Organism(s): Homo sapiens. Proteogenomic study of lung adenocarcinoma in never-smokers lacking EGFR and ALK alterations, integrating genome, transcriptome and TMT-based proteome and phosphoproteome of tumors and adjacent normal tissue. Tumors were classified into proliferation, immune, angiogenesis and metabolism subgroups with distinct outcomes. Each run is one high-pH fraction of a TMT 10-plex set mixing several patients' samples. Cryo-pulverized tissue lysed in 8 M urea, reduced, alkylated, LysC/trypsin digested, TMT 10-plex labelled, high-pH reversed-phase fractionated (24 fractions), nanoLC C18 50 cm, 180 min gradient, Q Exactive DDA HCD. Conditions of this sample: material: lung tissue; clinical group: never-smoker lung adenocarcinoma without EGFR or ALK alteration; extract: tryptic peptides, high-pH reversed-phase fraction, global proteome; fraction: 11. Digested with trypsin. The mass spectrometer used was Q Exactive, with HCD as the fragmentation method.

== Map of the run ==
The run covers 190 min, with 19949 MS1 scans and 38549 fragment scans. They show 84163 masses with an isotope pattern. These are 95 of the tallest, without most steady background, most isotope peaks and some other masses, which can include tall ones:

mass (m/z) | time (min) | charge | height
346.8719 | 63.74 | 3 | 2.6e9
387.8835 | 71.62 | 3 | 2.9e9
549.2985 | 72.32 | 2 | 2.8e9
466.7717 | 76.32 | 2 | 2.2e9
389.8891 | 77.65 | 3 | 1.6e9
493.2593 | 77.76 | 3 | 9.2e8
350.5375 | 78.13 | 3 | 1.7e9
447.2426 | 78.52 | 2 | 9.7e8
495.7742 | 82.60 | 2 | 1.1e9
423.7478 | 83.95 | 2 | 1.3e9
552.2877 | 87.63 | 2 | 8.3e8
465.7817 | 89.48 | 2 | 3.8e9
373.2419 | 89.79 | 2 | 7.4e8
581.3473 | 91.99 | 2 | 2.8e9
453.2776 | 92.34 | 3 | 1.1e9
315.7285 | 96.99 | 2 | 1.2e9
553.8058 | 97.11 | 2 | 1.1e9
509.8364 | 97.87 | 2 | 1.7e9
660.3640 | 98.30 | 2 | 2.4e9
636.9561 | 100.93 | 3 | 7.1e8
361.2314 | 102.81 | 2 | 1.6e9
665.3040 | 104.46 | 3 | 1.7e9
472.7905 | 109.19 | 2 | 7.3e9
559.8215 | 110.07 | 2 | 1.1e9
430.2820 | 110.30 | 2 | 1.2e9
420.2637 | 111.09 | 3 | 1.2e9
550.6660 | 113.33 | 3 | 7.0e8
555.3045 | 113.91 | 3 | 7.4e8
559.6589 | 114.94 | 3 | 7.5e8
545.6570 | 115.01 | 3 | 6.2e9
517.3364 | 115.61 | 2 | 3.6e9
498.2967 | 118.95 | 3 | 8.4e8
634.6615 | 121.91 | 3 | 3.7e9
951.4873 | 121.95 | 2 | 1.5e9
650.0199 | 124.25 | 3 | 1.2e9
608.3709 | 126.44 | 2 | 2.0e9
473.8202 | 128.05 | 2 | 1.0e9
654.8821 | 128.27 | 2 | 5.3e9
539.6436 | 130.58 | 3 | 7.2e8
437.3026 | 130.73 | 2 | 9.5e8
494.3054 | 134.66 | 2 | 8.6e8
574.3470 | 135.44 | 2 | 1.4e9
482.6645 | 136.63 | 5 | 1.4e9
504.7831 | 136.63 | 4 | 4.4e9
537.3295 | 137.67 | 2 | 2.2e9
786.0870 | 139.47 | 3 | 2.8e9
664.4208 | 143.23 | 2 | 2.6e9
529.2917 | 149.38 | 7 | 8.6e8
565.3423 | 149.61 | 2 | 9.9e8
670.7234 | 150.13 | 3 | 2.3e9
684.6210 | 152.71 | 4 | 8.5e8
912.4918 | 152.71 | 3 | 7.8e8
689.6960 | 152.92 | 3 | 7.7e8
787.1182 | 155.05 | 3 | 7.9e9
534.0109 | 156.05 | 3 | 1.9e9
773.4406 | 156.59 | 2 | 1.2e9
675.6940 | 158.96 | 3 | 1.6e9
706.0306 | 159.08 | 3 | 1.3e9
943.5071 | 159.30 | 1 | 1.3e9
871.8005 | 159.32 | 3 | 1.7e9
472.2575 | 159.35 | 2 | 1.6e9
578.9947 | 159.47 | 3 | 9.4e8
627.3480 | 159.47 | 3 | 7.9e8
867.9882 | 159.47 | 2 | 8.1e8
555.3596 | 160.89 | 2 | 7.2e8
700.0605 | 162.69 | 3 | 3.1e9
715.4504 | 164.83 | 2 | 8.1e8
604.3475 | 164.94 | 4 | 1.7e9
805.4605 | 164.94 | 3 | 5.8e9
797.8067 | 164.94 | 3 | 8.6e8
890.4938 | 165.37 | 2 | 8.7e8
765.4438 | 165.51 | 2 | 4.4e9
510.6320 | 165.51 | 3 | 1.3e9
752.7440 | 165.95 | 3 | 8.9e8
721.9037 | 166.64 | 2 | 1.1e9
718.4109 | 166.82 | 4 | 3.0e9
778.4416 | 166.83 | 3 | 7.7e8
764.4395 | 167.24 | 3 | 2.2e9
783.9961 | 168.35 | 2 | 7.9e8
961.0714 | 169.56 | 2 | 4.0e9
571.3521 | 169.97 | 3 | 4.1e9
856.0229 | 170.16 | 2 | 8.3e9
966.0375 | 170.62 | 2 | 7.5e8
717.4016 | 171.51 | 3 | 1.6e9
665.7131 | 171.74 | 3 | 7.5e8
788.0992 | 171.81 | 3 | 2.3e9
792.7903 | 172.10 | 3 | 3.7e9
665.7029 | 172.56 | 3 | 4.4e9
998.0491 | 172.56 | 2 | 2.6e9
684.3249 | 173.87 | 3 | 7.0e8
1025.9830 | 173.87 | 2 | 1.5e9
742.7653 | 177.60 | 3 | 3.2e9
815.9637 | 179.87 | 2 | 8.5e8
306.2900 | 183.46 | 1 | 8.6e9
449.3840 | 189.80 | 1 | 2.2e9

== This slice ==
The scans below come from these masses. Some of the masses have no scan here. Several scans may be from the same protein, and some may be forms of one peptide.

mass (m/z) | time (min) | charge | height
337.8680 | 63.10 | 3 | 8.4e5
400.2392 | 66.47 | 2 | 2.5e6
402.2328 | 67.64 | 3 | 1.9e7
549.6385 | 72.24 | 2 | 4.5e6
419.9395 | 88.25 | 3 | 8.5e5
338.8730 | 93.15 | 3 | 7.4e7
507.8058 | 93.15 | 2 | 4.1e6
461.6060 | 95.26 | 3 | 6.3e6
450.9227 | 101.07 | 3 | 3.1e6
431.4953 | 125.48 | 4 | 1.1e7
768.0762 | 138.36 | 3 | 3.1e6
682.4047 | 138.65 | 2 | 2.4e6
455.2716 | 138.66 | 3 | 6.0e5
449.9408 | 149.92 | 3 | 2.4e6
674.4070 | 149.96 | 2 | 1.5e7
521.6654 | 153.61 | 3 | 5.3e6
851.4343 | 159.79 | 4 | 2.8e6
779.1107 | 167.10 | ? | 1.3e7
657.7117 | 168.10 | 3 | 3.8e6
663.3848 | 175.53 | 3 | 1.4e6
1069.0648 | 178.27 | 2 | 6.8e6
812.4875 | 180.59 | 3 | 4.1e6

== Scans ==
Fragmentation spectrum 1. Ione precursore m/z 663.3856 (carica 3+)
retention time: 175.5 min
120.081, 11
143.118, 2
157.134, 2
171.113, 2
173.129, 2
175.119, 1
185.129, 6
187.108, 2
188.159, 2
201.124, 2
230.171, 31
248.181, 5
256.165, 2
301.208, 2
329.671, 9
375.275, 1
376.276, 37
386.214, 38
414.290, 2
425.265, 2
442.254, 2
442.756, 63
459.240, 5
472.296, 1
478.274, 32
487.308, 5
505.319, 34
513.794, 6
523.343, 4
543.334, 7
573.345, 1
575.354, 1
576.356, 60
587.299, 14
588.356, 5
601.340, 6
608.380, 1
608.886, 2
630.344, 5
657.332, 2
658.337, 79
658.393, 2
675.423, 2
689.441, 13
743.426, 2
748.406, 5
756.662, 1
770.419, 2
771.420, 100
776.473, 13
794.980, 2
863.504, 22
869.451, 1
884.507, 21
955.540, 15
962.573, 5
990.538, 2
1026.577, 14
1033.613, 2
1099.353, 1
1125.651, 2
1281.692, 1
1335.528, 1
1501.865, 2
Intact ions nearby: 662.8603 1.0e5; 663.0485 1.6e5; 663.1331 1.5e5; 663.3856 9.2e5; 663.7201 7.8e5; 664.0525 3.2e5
Putative IDs:
* [+229.1629]-NDGAAILAAVSSIAQ[+0.9840]K[+229.1629] (99%)
Protein: NADH-ubiquinone oxidoreductase 75 kDa subunit, mitochondrial (NDUFS1, P28331)
Peak labels:
- 143.118: int(AV-CO)
- 157.134: int(AI-CO)
- 171.113: int(AV)
- 173.129: int(SI-CO)
- 185.129: int(AI)
- 187.108: int(VS)
- 201.124: int(SI)
- 230.171: whole tag
- 256.165: int(AAI)
- 376.276: y1
- 459.240: b2
- 487.308: y2-H2O
- 505.319: y2
- 576.356: y3
- 587.299: b4
- 630.344: a5
- 658.337: b5
- 689.441: y4
- 743.426: a6
- 771.420: b6
- 776.473: y5
- 863.504: y6
- 884.507: b7
- 955.540: b8
- 962.573: y7
- 1026.577: b9
- 1033.613: y8
- 1125.651: b10
- 1281.692: b12-H2O

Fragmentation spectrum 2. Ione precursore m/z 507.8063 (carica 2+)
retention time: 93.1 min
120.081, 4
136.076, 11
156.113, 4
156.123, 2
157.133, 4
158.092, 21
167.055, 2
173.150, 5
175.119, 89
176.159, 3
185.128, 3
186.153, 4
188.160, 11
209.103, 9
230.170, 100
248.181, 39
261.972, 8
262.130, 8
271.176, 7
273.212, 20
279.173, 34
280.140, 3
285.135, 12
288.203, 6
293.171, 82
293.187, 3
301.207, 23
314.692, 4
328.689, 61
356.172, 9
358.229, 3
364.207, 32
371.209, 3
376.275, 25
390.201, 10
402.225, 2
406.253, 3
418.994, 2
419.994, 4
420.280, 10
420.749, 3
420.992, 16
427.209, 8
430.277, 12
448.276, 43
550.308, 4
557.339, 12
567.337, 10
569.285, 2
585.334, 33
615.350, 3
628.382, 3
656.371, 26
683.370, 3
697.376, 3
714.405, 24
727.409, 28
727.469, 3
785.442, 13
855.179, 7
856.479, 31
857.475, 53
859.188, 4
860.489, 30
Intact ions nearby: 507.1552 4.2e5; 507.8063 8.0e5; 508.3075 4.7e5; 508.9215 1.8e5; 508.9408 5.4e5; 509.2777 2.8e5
Putative IDs:
* [+229.1629]-AFHAALR (99%)
Protein: Actin-related protein 2/3 complex subunit 5-like protein (ARPC5L, Q9BPX5)
Peak labels:
- 120.081: immonium F
- 157.133: int(AL-CO)
- 158.092: y1-NH3
- 175.119: y1
- 185.128: int(AL)
- 209.103: int(HA)
- 230.170: whole tag
- 271.176: y2-NH3
- 273.212: a1
- 280.140: int(HAA)
- 285.135: int(FH)
- 288.203: y2
- 301.207: b1
- 328.689: b4(2+)
- 356.172: int(FHA)
- 364.207: b5(2+)
- 420.280: a2
- 420.749: b6(2+)
- 427.209: int(FHAA)
- 430.277: y4
- 448.276: b2
- 550.308: y5-NH3
- 557.339: a3
- 567.337: y5
- 585.334: b3
- 656.371: b4
- 697.376: y6-NH3
- 714.405: y6
- 727.409: b5

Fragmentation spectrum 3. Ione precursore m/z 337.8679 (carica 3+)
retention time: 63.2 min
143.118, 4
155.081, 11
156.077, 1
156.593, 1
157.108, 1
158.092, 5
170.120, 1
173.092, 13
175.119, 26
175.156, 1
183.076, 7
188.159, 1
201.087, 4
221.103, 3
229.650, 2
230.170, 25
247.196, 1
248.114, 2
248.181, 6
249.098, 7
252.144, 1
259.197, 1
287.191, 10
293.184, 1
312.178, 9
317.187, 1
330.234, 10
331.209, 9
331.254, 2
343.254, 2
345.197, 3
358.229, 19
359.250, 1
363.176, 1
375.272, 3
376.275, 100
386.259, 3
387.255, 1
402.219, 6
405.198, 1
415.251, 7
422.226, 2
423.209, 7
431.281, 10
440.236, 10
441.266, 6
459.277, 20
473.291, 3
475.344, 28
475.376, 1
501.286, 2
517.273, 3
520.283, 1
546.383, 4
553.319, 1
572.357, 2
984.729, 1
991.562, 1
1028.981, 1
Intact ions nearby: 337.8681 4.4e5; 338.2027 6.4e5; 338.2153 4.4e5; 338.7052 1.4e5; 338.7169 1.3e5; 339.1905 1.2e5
Putative IDs:
* [+229.1629]-GATLQHR (99%)
Protein: Autophagy-related protein 2 homolog B (ATG2B, Q96BY7)
Peak labels:
- 156.593: y2(2+)
- 157.108: y1-H2O
- 158.092: y1-NH3
- 175.119: y1
- 230.170: whole tag
- 259.197: a1
- 287.191: b1
- 312.178: y2
- 330.234: a2
- 358.229: b2
- 422.226: y3-H2O
- 423.209: y3-NH3
- 431.281: a3
- 440.236: y3
- 441.266: b3-H2O
- 459.277: b3
- 553.319: y4
- 572.357: b4

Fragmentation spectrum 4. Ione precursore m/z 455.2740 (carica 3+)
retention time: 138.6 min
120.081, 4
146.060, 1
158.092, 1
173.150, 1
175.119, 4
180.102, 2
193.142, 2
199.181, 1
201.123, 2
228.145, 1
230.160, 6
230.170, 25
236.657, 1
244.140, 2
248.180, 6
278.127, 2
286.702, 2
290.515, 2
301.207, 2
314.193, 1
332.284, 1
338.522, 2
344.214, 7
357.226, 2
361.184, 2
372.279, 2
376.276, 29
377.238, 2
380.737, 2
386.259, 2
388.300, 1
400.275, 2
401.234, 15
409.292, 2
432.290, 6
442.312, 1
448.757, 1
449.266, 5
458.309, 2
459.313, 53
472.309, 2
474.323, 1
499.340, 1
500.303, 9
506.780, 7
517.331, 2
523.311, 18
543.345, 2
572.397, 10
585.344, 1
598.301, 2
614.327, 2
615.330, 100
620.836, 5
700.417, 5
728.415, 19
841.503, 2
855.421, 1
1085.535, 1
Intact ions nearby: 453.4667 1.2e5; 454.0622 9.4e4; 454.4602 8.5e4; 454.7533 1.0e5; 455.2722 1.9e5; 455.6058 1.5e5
Putative IDs:
* [+229.1629]-NGVDLLM[+15.9949]K[+229.1629] (99%)
Protein: Actin-related protein 2/3 complex subunit 5-like protein (ARPC5L, Q9BPX5) (or a close relative)
Peak labels:
- 230.170: whole tag
- 344.214: b1
- 376.276: y1
- 401.234: b2
- 449.266: prec-H2O(3+)
- 459.313: y2-CH4SO
- 472.309: a3
- 500.303: b3
- 523.311: y2
- 572.397: y3-CH4SO
- 598.301: b4-NH3
- 615.330: b4
- 700.417: a5
- 728.415: b5
- 841.503: b6

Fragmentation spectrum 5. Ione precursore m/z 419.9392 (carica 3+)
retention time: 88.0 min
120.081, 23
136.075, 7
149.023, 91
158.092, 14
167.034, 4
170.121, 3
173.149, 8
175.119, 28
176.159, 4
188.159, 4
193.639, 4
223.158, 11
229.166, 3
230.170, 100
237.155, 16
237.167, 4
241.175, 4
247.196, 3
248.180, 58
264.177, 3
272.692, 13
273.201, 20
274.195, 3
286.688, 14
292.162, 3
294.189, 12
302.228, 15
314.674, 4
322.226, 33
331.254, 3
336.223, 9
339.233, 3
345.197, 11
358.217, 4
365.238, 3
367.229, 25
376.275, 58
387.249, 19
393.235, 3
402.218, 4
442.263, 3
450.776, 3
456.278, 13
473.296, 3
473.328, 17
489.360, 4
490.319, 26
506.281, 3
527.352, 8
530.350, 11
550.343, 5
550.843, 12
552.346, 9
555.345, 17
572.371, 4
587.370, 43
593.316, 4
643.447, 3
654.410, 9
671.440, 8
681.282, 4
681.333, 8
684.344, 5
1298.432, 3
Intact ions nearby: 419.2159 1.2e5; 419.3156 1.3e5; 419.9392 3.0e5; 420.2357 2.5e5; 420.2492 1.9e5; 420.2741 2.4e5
Putative IDs:
* [+229.1629]-RSVVPNK[+229.1629] (99%)
Protein: SPATS2-like protein (SPATS2L, Q9NUQ6)
Peak labels:
- 193.639: b1(2+)
- 230.170: whole tag
- 237.155: b2(2+)
- 286.688: b3(2+)
- 294.189: y3(2+)
- 336.223: b4(2+)
- 376.275: y1
- 456.278: b2-NH3
- 490.319: y2
- 555.345: b3-NH3
- 572.371: b3
- 587.370: y3
- 643.447: a4
- 654.410: b4-NH3
- 671.440: b4

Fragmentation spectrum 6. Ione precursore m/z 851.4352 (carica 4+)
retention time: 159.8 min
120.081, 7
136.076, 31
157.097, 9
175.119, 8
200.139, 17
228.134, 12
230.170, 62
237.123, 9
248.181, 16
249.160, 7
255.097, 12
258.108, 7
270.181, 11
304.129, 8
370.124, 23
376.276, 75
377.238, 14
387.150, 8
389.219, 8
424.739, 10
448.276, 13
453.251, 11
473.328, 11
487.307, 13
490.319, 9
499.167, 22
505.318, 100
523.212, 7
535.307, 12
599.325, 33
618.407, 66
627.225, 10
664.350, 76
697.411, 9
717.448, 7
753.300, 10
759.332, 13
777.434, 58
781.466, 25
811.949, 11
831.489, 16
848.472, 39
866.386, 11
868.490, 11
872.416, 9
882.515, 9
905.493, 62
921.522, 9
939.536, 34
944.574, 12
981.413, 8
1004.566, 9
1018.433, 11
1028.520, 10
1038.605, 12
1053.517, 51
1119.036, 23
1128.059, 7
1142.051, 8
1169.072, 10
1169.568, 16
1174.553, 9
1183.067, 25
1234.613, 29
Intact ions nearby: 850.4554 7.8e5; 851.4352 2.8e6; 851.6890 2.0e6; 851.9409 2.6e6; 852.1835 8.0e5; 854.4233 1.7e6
Putative IDs:
* [+229.1629]-FASEIAGVDDLGTTGRGNDMQVGTYIEK[+229.1629] (99%)
Protein: NADH-ubiquinone oxidoreductase 75 kDa subunit, mitochondrial (NDUFS1, P28331)
Peak labels:
- 120.081: immonium F
- 136.076: immonium Y
- 157.097: int(GV)
- 200.139: int(QV-CO)
- 228.134: int(QV)
- 230.170: whole tag
- 376.276: y1
- 377.238: b1
- 387.150: int(GVDD)
- 448.276: b2
- 487.307: y2-H2O
- 505.318: y2
- 535.307: b3
- 618.407: y3
- 664.350: b4
- 777.434: b5
- 781.466: y4
- 848.472: b6
- 882.515: y5
- 905.493: b7
- 921.522: y6-H2O
- 939.536: y6
- 1004.566: b8
- 1028.520: y17(2+)
- 1038.605: y7
- 1053.517: b19(2+)
- 1119.036: b20(2+)
- 1174.553: b21-NH3(2+)
- 1183.067: b21(2+)
- 1234.613: b10

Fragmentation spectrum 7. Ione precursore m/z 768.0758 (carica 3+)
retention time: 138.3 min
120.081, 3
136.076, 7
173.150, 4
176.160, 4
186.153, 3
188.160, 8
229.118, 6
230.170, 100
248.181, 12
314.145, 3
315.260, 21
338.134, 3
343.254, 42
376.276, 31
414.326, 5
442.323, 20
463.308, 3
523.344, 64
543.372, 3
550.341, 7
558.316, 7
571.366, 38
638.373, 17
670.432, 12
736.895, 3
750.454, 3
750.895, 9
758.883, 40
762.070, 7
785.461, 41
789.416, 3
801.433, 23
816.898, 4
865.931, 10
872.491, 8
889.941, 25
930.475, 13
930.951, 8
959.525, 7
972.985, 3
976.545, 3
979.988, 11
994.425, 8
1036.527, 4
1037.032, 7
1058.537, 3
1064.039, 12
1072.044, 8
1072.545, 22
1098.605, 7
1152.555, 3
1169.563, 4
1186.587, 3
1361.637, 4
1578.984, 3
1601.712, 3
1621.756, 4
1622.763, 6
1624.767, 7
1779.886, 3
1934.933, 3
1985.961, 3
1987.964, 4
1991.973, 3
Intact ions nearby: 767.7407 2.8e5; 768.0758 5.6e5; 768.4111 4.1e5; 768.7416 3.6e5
Putative IDs:
* [+229.1629]-LVEVDSSRQQEYDFK[+229.1629] with an M+1 precursor (99%)
Protein: Lamin-B2 (LMNB2, Q03252)
Peak labels:
- 120.081: immonium F
- 136.076: immonium Y
- 229.118: int(VE)
- 230.170: whole tag
- 315.260: a1
- 343.254: b1
- 376.276: y1
- 414.326: a2
- 442.323: b2
- 523.344: y2
- 543.372: a3
- 558.316: b8(2+)
- 571.366: b3
- 638.373: y3
- 670.432: b4
- 750.895: b11(2+)
- 758.883: y10(2+)
- 762.070: prec-NH3(3+)
- 785.461: b5
- 801.433: y4
- 865.931: y12(2+)
- 872.491: b6
- 889.941: b13(2+)
- 930.475: y5
- 959.525: b7
- 979.988: y14(2+)
- 1058.537: y6
- 1098.605: b8-NH3
- 1169.563: y7-NH3
- 1186.587: y7

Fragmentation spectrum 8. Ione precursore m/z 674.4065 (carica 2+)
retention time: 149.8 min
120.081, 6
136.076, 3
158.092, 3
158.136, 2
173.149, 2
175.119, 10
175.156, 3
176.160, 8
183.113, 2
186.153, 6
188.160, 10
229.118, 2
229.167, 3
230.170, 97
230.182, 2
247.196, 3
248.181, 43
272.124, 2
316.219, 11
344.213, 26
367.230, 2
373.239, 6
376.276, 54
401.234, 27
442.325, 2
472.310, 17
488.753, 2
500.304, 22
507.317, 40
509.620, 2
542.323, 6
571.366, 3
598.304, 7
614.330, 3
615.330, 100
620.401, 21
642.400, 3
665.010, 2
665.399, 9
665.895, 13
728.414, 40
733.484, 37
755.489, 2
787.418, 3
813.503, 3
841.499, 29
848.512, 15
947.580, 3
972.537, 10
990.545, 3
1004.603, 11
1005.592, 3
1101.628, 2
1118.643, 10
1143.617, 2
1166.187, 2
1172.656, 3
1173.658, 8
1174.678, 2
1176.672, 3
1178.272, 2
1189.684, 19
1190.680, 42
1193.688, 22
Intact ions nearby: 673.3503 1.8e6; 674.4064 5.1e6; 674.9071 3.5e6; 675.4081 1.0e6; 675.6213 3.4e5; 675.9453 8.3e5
Relative to scan 4, this peptide measures about 16.00 Da lighter. The peaks in common include scan 4's b1, b2, b3, b4, b5, b6 and y1. Moved by the same mass: scan 4's y2 to 507.317.
Putative IDs:
* [+229.1629]-NGVDLLMK[+229.1629] (99%)
Protein: Actin-related protein 2/3 complex subunit 5-like protein (ARPC5L, Q9BPX5) (or a close relative)
Peak labels:
- 229.118: int(DL)
- 230.170: whole tag
- 272.124: int(GVD)
- 316.219: a1
- 344.213: b1
- 373.239: a2
- 376.276: y1
- 401.234: b2
- 472.310: a3
- 500.304: b3
- 507.317: y2
- 598.304: b4-NH3
- 615.330: b4
- 620.401: y3
- 665.399: prec-H2O(2+)
- 665.895: prec-NH3(2+)
- 728.414: b5
- 733.484: y4
- 813.503: a6
- 841.499: b6
- 848.512: y5
- 947.580: y6
- 972.537: b7
- 1004.603: y7

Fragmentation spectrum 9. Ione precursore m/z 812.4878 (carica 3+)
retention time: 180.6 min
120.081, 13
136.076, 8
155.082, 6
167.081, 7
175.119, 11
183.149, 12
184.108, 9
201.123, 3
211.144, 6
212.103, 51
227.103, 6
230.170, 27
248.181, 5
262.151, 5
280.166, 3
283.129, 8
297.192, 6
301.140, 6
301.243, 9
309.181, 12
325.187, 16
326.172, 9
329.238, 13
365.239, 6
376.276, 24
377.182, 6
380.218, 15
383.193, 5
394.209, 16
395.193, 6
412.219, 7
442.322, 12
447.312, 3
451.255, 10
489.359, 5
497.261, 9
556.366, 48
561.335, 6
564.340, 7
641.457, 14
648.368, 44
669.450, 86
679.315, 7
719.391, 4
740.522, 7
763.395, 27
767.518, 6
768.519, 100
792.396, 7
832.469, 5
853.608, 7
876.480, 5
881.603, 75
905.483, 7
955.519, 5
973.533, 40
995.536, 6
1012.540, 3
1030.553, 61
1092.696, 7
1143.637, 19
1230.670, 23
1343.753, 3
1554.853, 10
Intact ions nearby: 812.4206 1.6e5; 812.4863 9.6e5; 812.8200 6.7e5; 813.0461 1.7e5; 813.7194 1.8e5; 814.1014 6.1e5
Putative IDs:
* [+229.1629]-VLNLVLPNLSLGPIDSSVLSR (99%)
Protein: Monoglyceride lipase (MGLL, Q99685)
Peak labels:
- 155.082: int(GP)
- 175.119: y1
- 183.149: int(LP-CO)
- 184.108: int(PN-CO)
- 201.123: int(LS)
- 211.144: int(LP)
- 212.103: int(PN)
- 230.170: whole tag
- 262.151: y2
- 301.243: a1
- 325.187: int(LPN)
- 326.172: int(PID)
- 329.238: b1
- 383.193: int(GPID)
- 412.219: int(PNLS)
- 442.322: b2
- 556.366: b3
- 561.335: y5
- 641.457: a4
- 648.368: y6
- 669.450: b4
- 740.522: a5
- 763.395: y7
- 768.519: b5
- 853.608: a6
- 876.480: y8
- 881.603: b6
- 955.519: y9-H2O
- 973.533: y9
- 1012.540: y10-H2O
- 1030.553: y10
- 1092.696: b8
- 1143.637: y11
- 1230.670: y12
- 1343.753: y13
- 1554.853: y15

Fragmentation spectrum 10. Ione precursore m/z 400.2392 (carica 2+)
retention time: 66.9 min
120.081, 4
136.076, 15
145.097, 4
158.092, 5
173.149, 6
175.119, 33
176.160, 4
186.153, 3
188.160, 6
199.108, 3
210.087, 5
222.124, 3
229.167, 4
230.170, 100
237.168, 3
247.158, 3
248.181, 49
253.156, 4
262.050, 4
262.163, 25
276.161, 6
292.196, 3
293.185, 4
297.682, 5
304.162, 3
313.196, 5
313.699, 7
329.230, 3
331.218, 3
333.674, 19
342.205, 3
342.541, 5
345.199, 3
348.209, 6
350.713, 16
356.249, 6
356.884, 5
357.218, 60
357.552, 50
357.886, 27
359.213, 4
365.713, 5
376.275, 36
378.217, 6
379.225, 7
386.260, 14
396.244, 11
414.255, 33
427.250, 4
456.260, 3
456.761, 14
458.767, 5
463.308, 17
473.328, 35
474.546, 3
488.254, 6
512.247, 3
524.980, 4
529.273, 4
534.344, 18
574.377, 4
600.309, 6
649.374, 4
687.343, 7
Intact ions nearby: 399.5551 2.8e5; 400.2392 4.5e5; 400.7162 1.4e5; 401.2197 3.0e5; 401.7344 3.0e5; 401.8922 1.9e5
Putative IDs: no reliable match

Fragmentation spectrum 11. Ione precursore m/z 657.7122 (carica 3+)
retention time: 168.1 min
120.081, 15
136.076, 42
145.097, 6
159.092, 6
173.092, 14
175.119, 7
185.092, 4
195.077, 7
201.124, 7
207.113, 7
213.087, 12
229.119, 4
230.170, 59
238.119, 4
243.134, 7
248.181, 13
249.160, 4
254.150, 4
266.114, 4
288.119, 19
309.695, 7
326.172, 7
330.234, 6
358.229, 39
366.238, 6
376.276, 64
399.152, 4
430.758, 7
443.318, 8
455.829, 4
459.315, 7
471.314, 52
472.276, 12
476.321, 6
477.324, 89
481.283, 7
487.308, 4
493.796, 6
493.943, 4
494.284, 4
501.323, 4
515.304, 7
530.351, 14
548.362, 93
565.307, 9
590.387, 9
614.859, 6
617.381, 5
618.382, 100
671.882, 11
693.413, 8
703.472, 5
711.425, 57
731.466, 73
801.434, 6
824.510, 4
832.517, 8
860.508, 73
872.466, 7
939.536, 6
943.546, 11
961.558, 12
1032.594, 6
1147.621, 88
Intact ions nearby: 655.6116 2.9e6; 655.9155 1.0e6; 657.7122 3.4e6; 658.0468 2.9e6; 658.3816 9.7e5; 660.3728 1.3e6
Putative IDs:
* [+229.1629]-QLFLETADLYATK[+229.1629] (99%)
Protein: Golgi pH regulator A (GPR89A, B7ZAQ6)
Peak labels:
- 120.081: immonium F
- 136.076: immonium Y
- 145.097: int(TA-CO)
- 173.092: int(TA)
- 201.124: int(DL-CO)
- 229.119: int(DL)
- 230.170: whole tag
- 243.134: int(LE)
- 288.119: int(TAD)
- 330.234: a1
- 358.229: b1
- 376.276: y1
- 443.318: a2
- 459.315: y2-H2O
- 471.314: b2
- 477.324: y2
- 530.351: y3-H2O
- 548.362: y3
- 590.387: a3
- 618.382: b3
- 693.413: y4-H2O
- 703.472: a4
- 711.425: y4
- 731.466: b4
- 824.510: y5
- 832.517: a5
- 860.508: b5
- 939.536: y6
- 943.546: b6-H2O
- 961.558: b6
- 1032.594: b7
- 1147.621: b8

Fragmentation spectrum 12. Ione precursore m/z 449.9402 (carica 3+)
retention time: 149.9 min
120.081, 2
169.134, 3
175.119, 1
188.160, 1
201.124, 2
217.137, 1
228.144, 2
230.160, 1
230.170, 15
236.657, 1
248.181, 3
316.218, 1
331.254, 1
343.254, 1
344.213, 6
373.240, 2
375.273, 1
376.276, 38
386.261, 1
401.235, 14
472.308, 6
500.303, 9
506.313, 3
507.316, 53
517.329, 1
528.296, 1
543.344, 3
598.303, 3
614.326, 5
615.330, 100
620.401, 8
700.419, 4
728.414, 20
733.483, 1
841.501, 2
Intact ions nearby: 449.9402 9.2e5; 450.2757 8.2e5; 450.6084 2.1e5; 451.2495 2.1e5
Same neutral mass as scan 8, in a different charge state and at about the same time. Shared peaks include scan 8's b3, b4, b5, b6, y1, y2, y3 and y4.
Putative IDs:
* [+229.1629]-NGVDLLMK[+229.1629] (99%)
Protein: Actin-related protein 2/3 complex subunit 5-like protein (ARPC5L, Q9BPX5) (or a close relative)
Peak labels:
- 230.170: whole tag
- 316.218: a1
- 344.213: b1
- 373.240: a2
- 376.276: y1
- 401.235: b2
- 472.308: a3
- 500.303: b3
- 507.316: y2
- 598.303: b4-NH3
- 615.330: b4
- 620.401: y3
- 700.419: a5
- 728.414: b5
- 733.483: y4
- 841.501: b6

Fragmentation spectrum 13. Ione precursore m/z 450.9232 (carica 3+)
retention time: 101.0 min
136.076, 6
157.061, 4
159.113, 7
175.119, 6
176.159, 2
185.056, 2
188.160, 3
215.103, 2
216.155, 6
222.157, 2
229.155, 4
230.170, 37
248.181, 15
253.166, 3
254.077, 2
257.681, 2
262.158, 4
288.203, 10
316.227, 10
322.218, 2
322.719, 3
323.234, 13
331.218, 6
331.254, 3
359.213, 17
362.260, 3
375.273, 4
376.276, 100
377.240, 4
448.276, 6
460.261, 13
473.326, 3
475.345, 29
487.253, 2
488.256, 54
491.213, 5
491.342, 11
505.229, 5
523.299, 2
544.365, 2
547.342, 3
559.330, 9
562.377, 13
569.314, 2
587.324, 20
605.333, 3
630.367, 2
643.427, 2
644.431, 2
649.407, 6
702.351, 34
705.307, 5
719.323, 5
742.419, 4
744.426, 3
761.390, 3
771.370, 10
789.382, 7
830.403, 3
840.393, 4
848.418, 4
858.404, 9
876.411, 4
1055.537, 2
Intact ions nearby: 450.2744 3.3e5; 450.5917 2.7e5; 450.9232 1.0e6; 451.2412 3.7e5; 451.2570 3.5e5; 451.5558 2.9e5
Putative IDs:
* [+229.1629]-EEVDSSVK[+229.1629] (99%)
Protein: SPATS2-like protein (SPATS2L, Q9NUQ6)
Peak labels:
- 215.103: int(VD)
- 230.170: whole tag
- 331.218: a1
- 359.213: b1
- 376.276: y1
- 460.261: a2
- 475.345: y2
- 488.256: b2
- 544.365: y3-H2O
- 559.330: a3
- 562.377: y3
- 569.314: b3-H2O
- 587.324: b3
- 649.407: y4
- 702.351: b4
- 761.390: a5
- 771.370: b5-H2O
- 789.382: b5
- 848.418: a6
- 858.404: b6-H2O
- 876.411: b6

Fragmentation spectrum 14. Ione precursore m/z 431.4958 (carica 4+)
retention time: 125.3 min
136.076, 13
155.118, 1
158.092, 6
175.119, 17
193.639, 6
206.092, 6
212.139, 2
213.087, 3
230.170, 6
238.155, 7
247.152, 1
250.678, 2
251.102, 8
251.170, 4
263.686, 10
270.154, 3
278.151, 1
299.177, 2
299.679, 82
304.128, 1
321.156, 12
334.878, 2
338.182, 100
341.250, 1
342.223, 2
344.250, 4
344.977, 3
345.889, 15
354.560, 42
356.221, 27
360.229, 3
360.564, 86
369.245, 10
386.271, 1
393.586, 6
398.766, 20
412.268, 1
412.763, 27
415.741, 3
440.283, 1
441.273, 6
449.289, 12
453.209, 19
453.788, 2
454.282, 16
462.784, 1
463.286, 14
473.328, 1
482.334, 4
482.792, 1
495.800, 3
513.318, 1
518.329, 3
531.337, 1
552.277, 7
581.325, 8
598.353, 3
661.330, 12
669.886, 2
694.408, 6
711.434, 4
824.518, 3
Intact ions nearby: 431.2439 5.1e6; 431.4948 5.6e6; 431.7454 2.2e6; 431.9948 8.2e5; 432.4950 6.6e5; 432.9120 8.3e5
Putative IDs:
* [+229.1629]-RPDLLTM[+15.9949]VVDYR (90%)
Protein: Astrocytic phosphoprotein PEA-15 (PEA15, Q15121)
Peak labels:
- 136.076: immonium Y
- 158.092: y1-NH3
- 175.119: y1
- 193.639: b1(2+)
- 213.087: int(PD)
- 230.170: whole tag
- 299.679: b3(2+)
- 321.156: y2-NH3
- 338.182: y2
- 356.221: b4(2+)
- 386.271: b1
- 412.763: b5(2+)
- 453.209: y3
- 454.282: b6-H2O(2+)
- 463.286: b6(2+)
- 552.277: y4
- 581.325: b3-NH3
- 598.353: b3
- 694.408: b4-NH3
- 711.434: b4
- 824.518: b5

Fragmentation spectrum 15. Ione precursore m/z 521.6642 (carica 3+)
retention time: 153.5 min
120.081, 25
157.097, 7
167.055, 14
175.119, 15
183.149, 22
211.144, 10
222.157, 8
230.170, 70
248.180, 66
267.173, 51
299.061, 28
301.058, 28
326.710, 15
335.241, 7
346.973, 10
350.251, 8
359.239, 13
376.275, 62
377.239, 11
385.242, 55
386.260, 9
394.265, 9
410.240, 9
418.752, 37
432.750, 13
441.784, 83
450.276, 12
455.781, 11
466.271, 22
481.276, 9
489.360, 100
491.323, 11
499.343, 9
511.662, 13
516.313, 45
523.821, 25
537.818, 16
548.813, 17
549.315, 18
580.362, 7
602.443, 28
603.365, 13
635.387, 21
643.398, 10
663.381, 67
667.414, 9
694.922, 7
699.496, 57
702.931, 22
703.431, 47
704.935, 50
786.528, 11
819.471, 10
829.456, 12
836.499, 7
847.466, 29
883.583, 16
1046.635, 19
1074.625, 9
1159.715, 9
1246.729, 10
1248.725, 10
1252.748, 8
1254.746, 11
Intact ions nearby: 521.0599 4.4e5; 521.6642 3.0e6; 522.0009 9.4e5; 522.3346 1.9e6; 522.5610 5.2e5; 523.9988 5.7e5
Putative IDs:
* [+229.1629]-FRFPSPILK[+229.1629] (99%)
Protein: Retinoblastoma-binding protein 5 (RBBP5, Q15291)
Peak labels:
- 120.081: immonium F
- 230.170: whole tag
- 267.173: b2(2+)
- 350.251: y4(2+)
- 376.275: y1
- 377.239: b1
- 432.750: b5(2+)
- 481.276: b6(2+)
- 489.360: y2
- 516.313: b2-NH3
- 537.818: b7(2+)
- 602.443: y3
- 663.381: b3-NH3
- 699.496: y4
- 786.528: y5
- 847.466: b5-NH3
- 883.583: y6
- 1046.635: a7
- 1074.625: b7

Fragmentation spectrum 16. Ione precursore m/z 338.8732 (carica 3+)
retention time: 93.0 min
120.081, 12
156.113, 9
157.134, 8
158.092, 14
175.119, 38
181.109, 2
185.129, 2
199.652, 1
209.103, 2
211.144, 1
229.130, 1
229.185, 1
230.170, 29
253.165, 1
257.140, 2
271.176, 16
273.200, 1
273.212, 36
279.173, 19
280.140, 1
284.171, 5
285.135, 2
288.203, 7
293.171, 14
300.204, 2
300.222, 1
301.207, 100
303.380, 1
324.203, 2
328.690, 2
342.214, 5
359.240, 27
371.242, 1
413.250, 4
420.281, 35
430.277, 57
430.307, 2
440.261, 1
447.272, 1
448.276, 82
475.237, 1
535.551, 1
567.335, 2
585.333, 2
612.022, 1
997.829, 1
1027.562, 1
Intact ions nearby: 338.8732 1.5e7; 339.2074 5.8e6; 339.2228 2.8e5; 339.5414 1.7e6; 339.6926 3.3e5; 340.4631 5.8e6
The same neutral mass as scan 2, at another charge and at about the same time. The peaks in common include scan 2's b1, b2, b3, b4(2+), y1, y2, y4 and y5.
Putative IDs:
* [+229.1629]-AFHAALR (99%)
Protein: Actin-related protein 2/3 complex subunit 5-like protein (ARPC5L, Q9BPX5)
Peak labels:
- 120.081: immonium F
- 157.134: int(AL-CO)
- 158.092: y1-NH3
- 175.119: y1
- 181.109: int(HA-CO)
- 185.129: int(AL)
- 209.103: int(HA)
- 230.170: whole tag
- 257.140: int(FH-CO)
- 271.176: y2-NH3
- 273.212: a1
- 280.140: int(HAA)
- 284.171: y5(2+)
- 285.135: int(FH)
- 288.203: y2
- 293.171: b3(2+)
- 301.207: b1
- 328.690: b4(2+)
- 342.214: y3-NH3
- 359.240: y3
- 413.250: y4-NH3
- 420.281: a2
- 430.277: y4
- 448.276: b2
- 567.335: y5
- 585.333: b3

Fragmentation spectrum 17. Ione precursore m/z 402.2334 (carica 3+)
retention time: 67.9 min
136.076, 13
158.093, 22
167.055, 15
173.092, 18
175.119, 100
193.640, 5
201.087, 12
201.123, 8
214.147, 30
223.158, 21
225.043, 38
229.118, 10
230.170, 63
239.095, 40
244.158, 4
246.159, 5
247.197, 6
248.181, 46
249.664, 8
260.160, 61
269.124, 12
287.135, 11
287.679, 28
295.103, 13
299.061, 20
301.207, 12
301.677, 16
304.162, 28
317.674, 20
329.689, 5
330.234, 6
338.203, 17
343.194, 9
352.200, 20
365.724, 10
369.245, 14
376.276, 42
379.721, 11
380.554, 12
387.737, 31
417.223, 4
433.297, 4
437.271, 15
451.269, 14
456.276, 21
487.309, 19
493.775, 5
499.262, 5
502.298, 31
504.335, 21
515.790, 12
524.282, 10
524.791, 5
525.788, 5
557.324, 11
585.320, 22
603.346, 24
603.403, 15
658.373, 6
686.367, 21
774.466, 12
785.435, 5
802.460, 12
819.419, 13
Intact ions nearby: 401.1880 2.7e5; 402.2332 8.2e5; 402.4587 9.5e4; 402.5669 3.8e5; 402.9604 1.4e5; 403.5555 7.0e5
Putative IDs:
* [+229.1629]-RSETVVER (99%)
Protein: Plexin-B2 (PLXNB2, O15031)
Peak labels:
- 158.093: y1-NH3
- 175.119: y1
- 193.640: b1(2+)
- 230.170: whole tag
- 287.135: y2-NH3
- 301.677: b3(2+)
- 304.162: y2
- 343.194: b4-H2O(2+)
- 352.200: b4(2+)
- 451.269: b6(2+)
- 456.276: b2-NH3
- 502.298: y4
- 515.790: b7(2+)
- 585.320: b3-NH3
- 603.346: y5
- 686.367: b4-NH3
- 774.466: a5
- 785.435: b5-NH3
- 802.460: b5
- 819.419: y7

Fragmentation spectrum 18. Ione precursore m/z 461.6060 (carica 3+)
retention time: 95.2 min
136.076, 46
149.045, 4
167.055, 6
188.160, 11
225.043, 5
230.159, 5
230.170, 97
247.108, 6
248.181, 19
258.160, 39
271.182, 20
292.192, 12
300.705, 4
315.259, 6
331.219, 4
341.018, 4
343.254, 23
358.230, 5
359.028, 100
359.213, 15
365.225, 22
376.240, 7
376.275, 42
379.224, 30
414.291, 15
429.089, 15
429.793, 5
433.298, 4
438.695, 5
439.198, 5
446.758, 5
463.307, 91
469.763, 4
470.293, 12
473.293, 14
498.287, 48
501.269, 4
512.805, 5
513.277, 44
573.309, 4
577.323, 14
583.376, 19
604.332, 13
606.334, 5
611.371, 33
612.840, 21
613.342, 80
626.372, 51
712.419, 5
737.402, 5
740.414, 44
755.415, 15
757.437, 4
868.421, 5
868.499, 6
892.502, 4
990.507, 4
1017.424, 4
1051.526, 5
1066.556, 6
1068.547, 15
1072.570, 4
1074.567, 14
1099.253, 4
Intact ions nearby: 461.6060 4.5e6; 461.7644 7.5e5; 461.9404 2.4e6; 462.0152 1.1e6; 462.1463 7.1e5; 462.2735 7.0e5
Putative IDs:
* [+229.1629]-ERIEYSK[+229.1629] (99%)
Protein: Golgi pH regulator A (GPR89A, B7ZAQ6)
Peak labels:
- 136.076: immonium Y
- 230.170: whole tag
- 258.160: b2(2+)
- 331.219: a1
- 359.213: b1
- 376.275: y1
- 379.224: b4(2+)
- 463.307: y2
- 498.287: b2-NH3
- 512.805: y6(2+)
- 611.371: b3-NH3
- 626.372: y3
- 737.402: y4-H2O
- 740.414: b4-NH3
- 755.415: y4
- 757.437: b4
- 868.499: y5
- 990.507: b6-NH3

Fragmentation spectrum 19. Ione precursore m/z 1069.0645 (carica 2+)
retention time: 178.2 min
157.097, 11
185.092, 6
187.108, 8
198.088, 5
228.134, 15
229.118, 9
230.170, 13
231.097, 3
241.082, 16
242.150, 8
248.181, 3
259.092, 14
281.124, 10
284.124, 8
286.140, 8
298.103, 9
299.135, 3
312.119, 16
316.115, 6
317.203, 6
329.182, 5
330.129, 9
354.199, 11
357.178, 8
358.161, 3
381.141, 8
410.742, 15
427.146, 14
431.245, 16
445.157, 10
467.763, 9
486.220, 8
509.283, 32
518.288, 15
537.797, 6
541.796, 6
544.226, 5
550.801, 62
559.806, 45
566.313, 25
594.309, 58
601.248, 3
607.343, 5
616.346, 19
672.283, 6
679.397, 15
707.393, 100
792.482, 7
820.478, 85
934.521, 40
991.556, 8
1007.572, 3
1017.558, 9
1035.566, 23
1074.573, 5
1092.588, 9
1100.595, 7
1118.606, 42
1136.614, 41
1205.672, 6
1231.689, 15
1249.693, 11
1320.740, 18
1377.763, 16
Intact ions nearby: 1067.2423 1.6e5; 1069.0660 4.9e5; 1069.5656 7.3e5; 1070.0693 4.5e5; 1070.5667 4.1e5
Putative IDs:
* [+229.1629]-SNYLLNTTIAGVEEADVV (99%)
Protein: NADH-ubiquinone oxidoreductase 75 kDa subunit, mitochondrial (NDUFS1, P28331)
Peak labels:
- 157.097: int(GV)
- 228.134: int(LN)
- 229.118: int(VE)
- 230.170: whole tag
- 231.097: int(EE-CO)
- 241.082: int(EE-H2O)
- 242.150: int(IAG)
- 259.092: int(EE)
- 286.140: int(GVE)
- 298.103: int(EAD-H2O)
- 312.119: int(EEA-H2O)
- 316.115: int(EAD)
- 317.203: b1
- 329.182: int(LNT)
- 330.129: int(EEA)
- 357.178: int(AGVE)
- 358.161: int(VEE)
- 431.245: b2
- 445.157: int(EEAD)
- 566.313: a3
- 594.309: b3
- 679.397: a4
- 707.393: b4
- 792.482: a5
- 820.478: b5
- 934.521: b6
- 1007.572: a7
- 1017.558: b7-H2O
- 1035.566: b7
- 1118.606: b8-H2O
- 1136.614: b8
- 1231.689: b9-H2O
- 1249.693: b9
- 1320.740: b10
- 1377.763: b11

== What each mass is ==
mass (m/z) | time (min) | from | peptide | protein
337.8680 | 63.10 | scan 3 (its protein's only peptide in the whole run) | [+229.1629]-GATLQHR | ATG2B (rests on one peptide)
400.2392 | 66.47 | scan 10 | unassigned | -
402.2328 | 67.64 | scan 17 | [+229.1629]-RSETVVER | PLXNB2
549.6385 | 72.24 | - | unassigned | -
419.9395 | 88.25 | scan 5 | [+229.1629]-RSVVPNK[+229.1629] | SPATS2L
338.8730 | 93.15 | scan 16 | [+229.1629]-AFHAALR | ARPC5L
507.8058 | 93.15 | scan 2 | [+229.1629]-AFHAALR | ARPC5L
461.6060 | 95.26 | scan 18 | [+229.1629]-ERIEYSK[+229.1629] | GPR89A
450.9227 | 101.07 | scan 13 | [+229.1629]-EEVDSSVK[+229.1629] | SPATS2L
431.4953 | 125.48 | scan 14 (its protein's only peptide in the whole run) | [+229.1629]-RPDLLTM[+15.9949]VVDYR | PEA15 (rests on one peptide)
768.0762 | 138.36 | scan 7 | [+229.1629]-LVEVDSSRQQEYDFK[+229.1629] with an M+1 precursor | LMNB2
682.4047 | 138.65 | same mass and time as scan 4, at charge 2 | [+229.1629]-NGVDLLM[+15.9949]K[+229.1629] | ARPC5L (or a close relative)
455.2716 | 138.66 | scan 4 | [+229.1629]-NGVDLLM[+15.9949]K[+229.1629] | ARPC5L (or a close relative)
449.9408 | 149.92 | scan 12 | [+229.1629]-NGVDLLMK[+229.1629] | ARPC5L (or a close relative)
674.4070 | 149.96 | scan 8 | [+229.1629]-NGVDLLMK[+229.1629] | ARPC5L (or a close relative)
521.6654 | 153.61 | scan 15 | [+229.1629]-FRFPSPILK[+229.1629] | RBBP5
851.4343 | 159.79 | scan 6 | [+229.1629]-FASEIAGVDDLGTTGRGNDMQVGTYIEK[+229.1629] | NDUFS1
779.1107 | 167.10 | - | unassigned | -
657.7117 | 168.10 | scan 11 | [+229.1629]-QLFLETADLYATK[+229.1629] | GPR89A
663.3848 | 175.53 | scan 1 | [+229.1629]-NDGAAILAAVSSIAQ[+0.9840]K[+229.1629] | NDUFS1
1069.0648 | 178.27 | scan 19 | [+229.1629]-SNYLLNTTIAGVEEADVV | NDUFS1
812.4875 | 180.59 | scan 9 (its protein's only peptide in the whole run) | [+229.1629]-VLNLVLPNLSLGPIDSSVLSR | MGLL (rests on one peptide)

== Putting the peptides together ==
- Scans 1, 6 and 19: 3 peptides of NADH-ubiquinone oxidoreductase 75 kDa subunit, mitochondrial (NDUFS1, P28331). These scans cover residues 185-212, 383-400 and 484-499 of its 727 residues.
- Scans 2, 4, 8, 12 and 16: 2 peptides of Actin-related protein 2/3 complex subunit 5-like protein (ARPC5L, Q9BPX5). These scans cover residues 56-62 and 103-110 of its 153 residues. 1 of the peptides could also come from a close relative.
- Scans 5 and 13: 2 peptides of SPATS2-like protein (SPATS2L, Q9NUQ6). These scans cover residues 18-24 and 244-251 of its 558 residues.
- Scans 11 and 18: 2 peptides of Golgi pH regulator A (GPR89A, B7ZAQ6). These scans cover residues 260-279 of its 455 residues.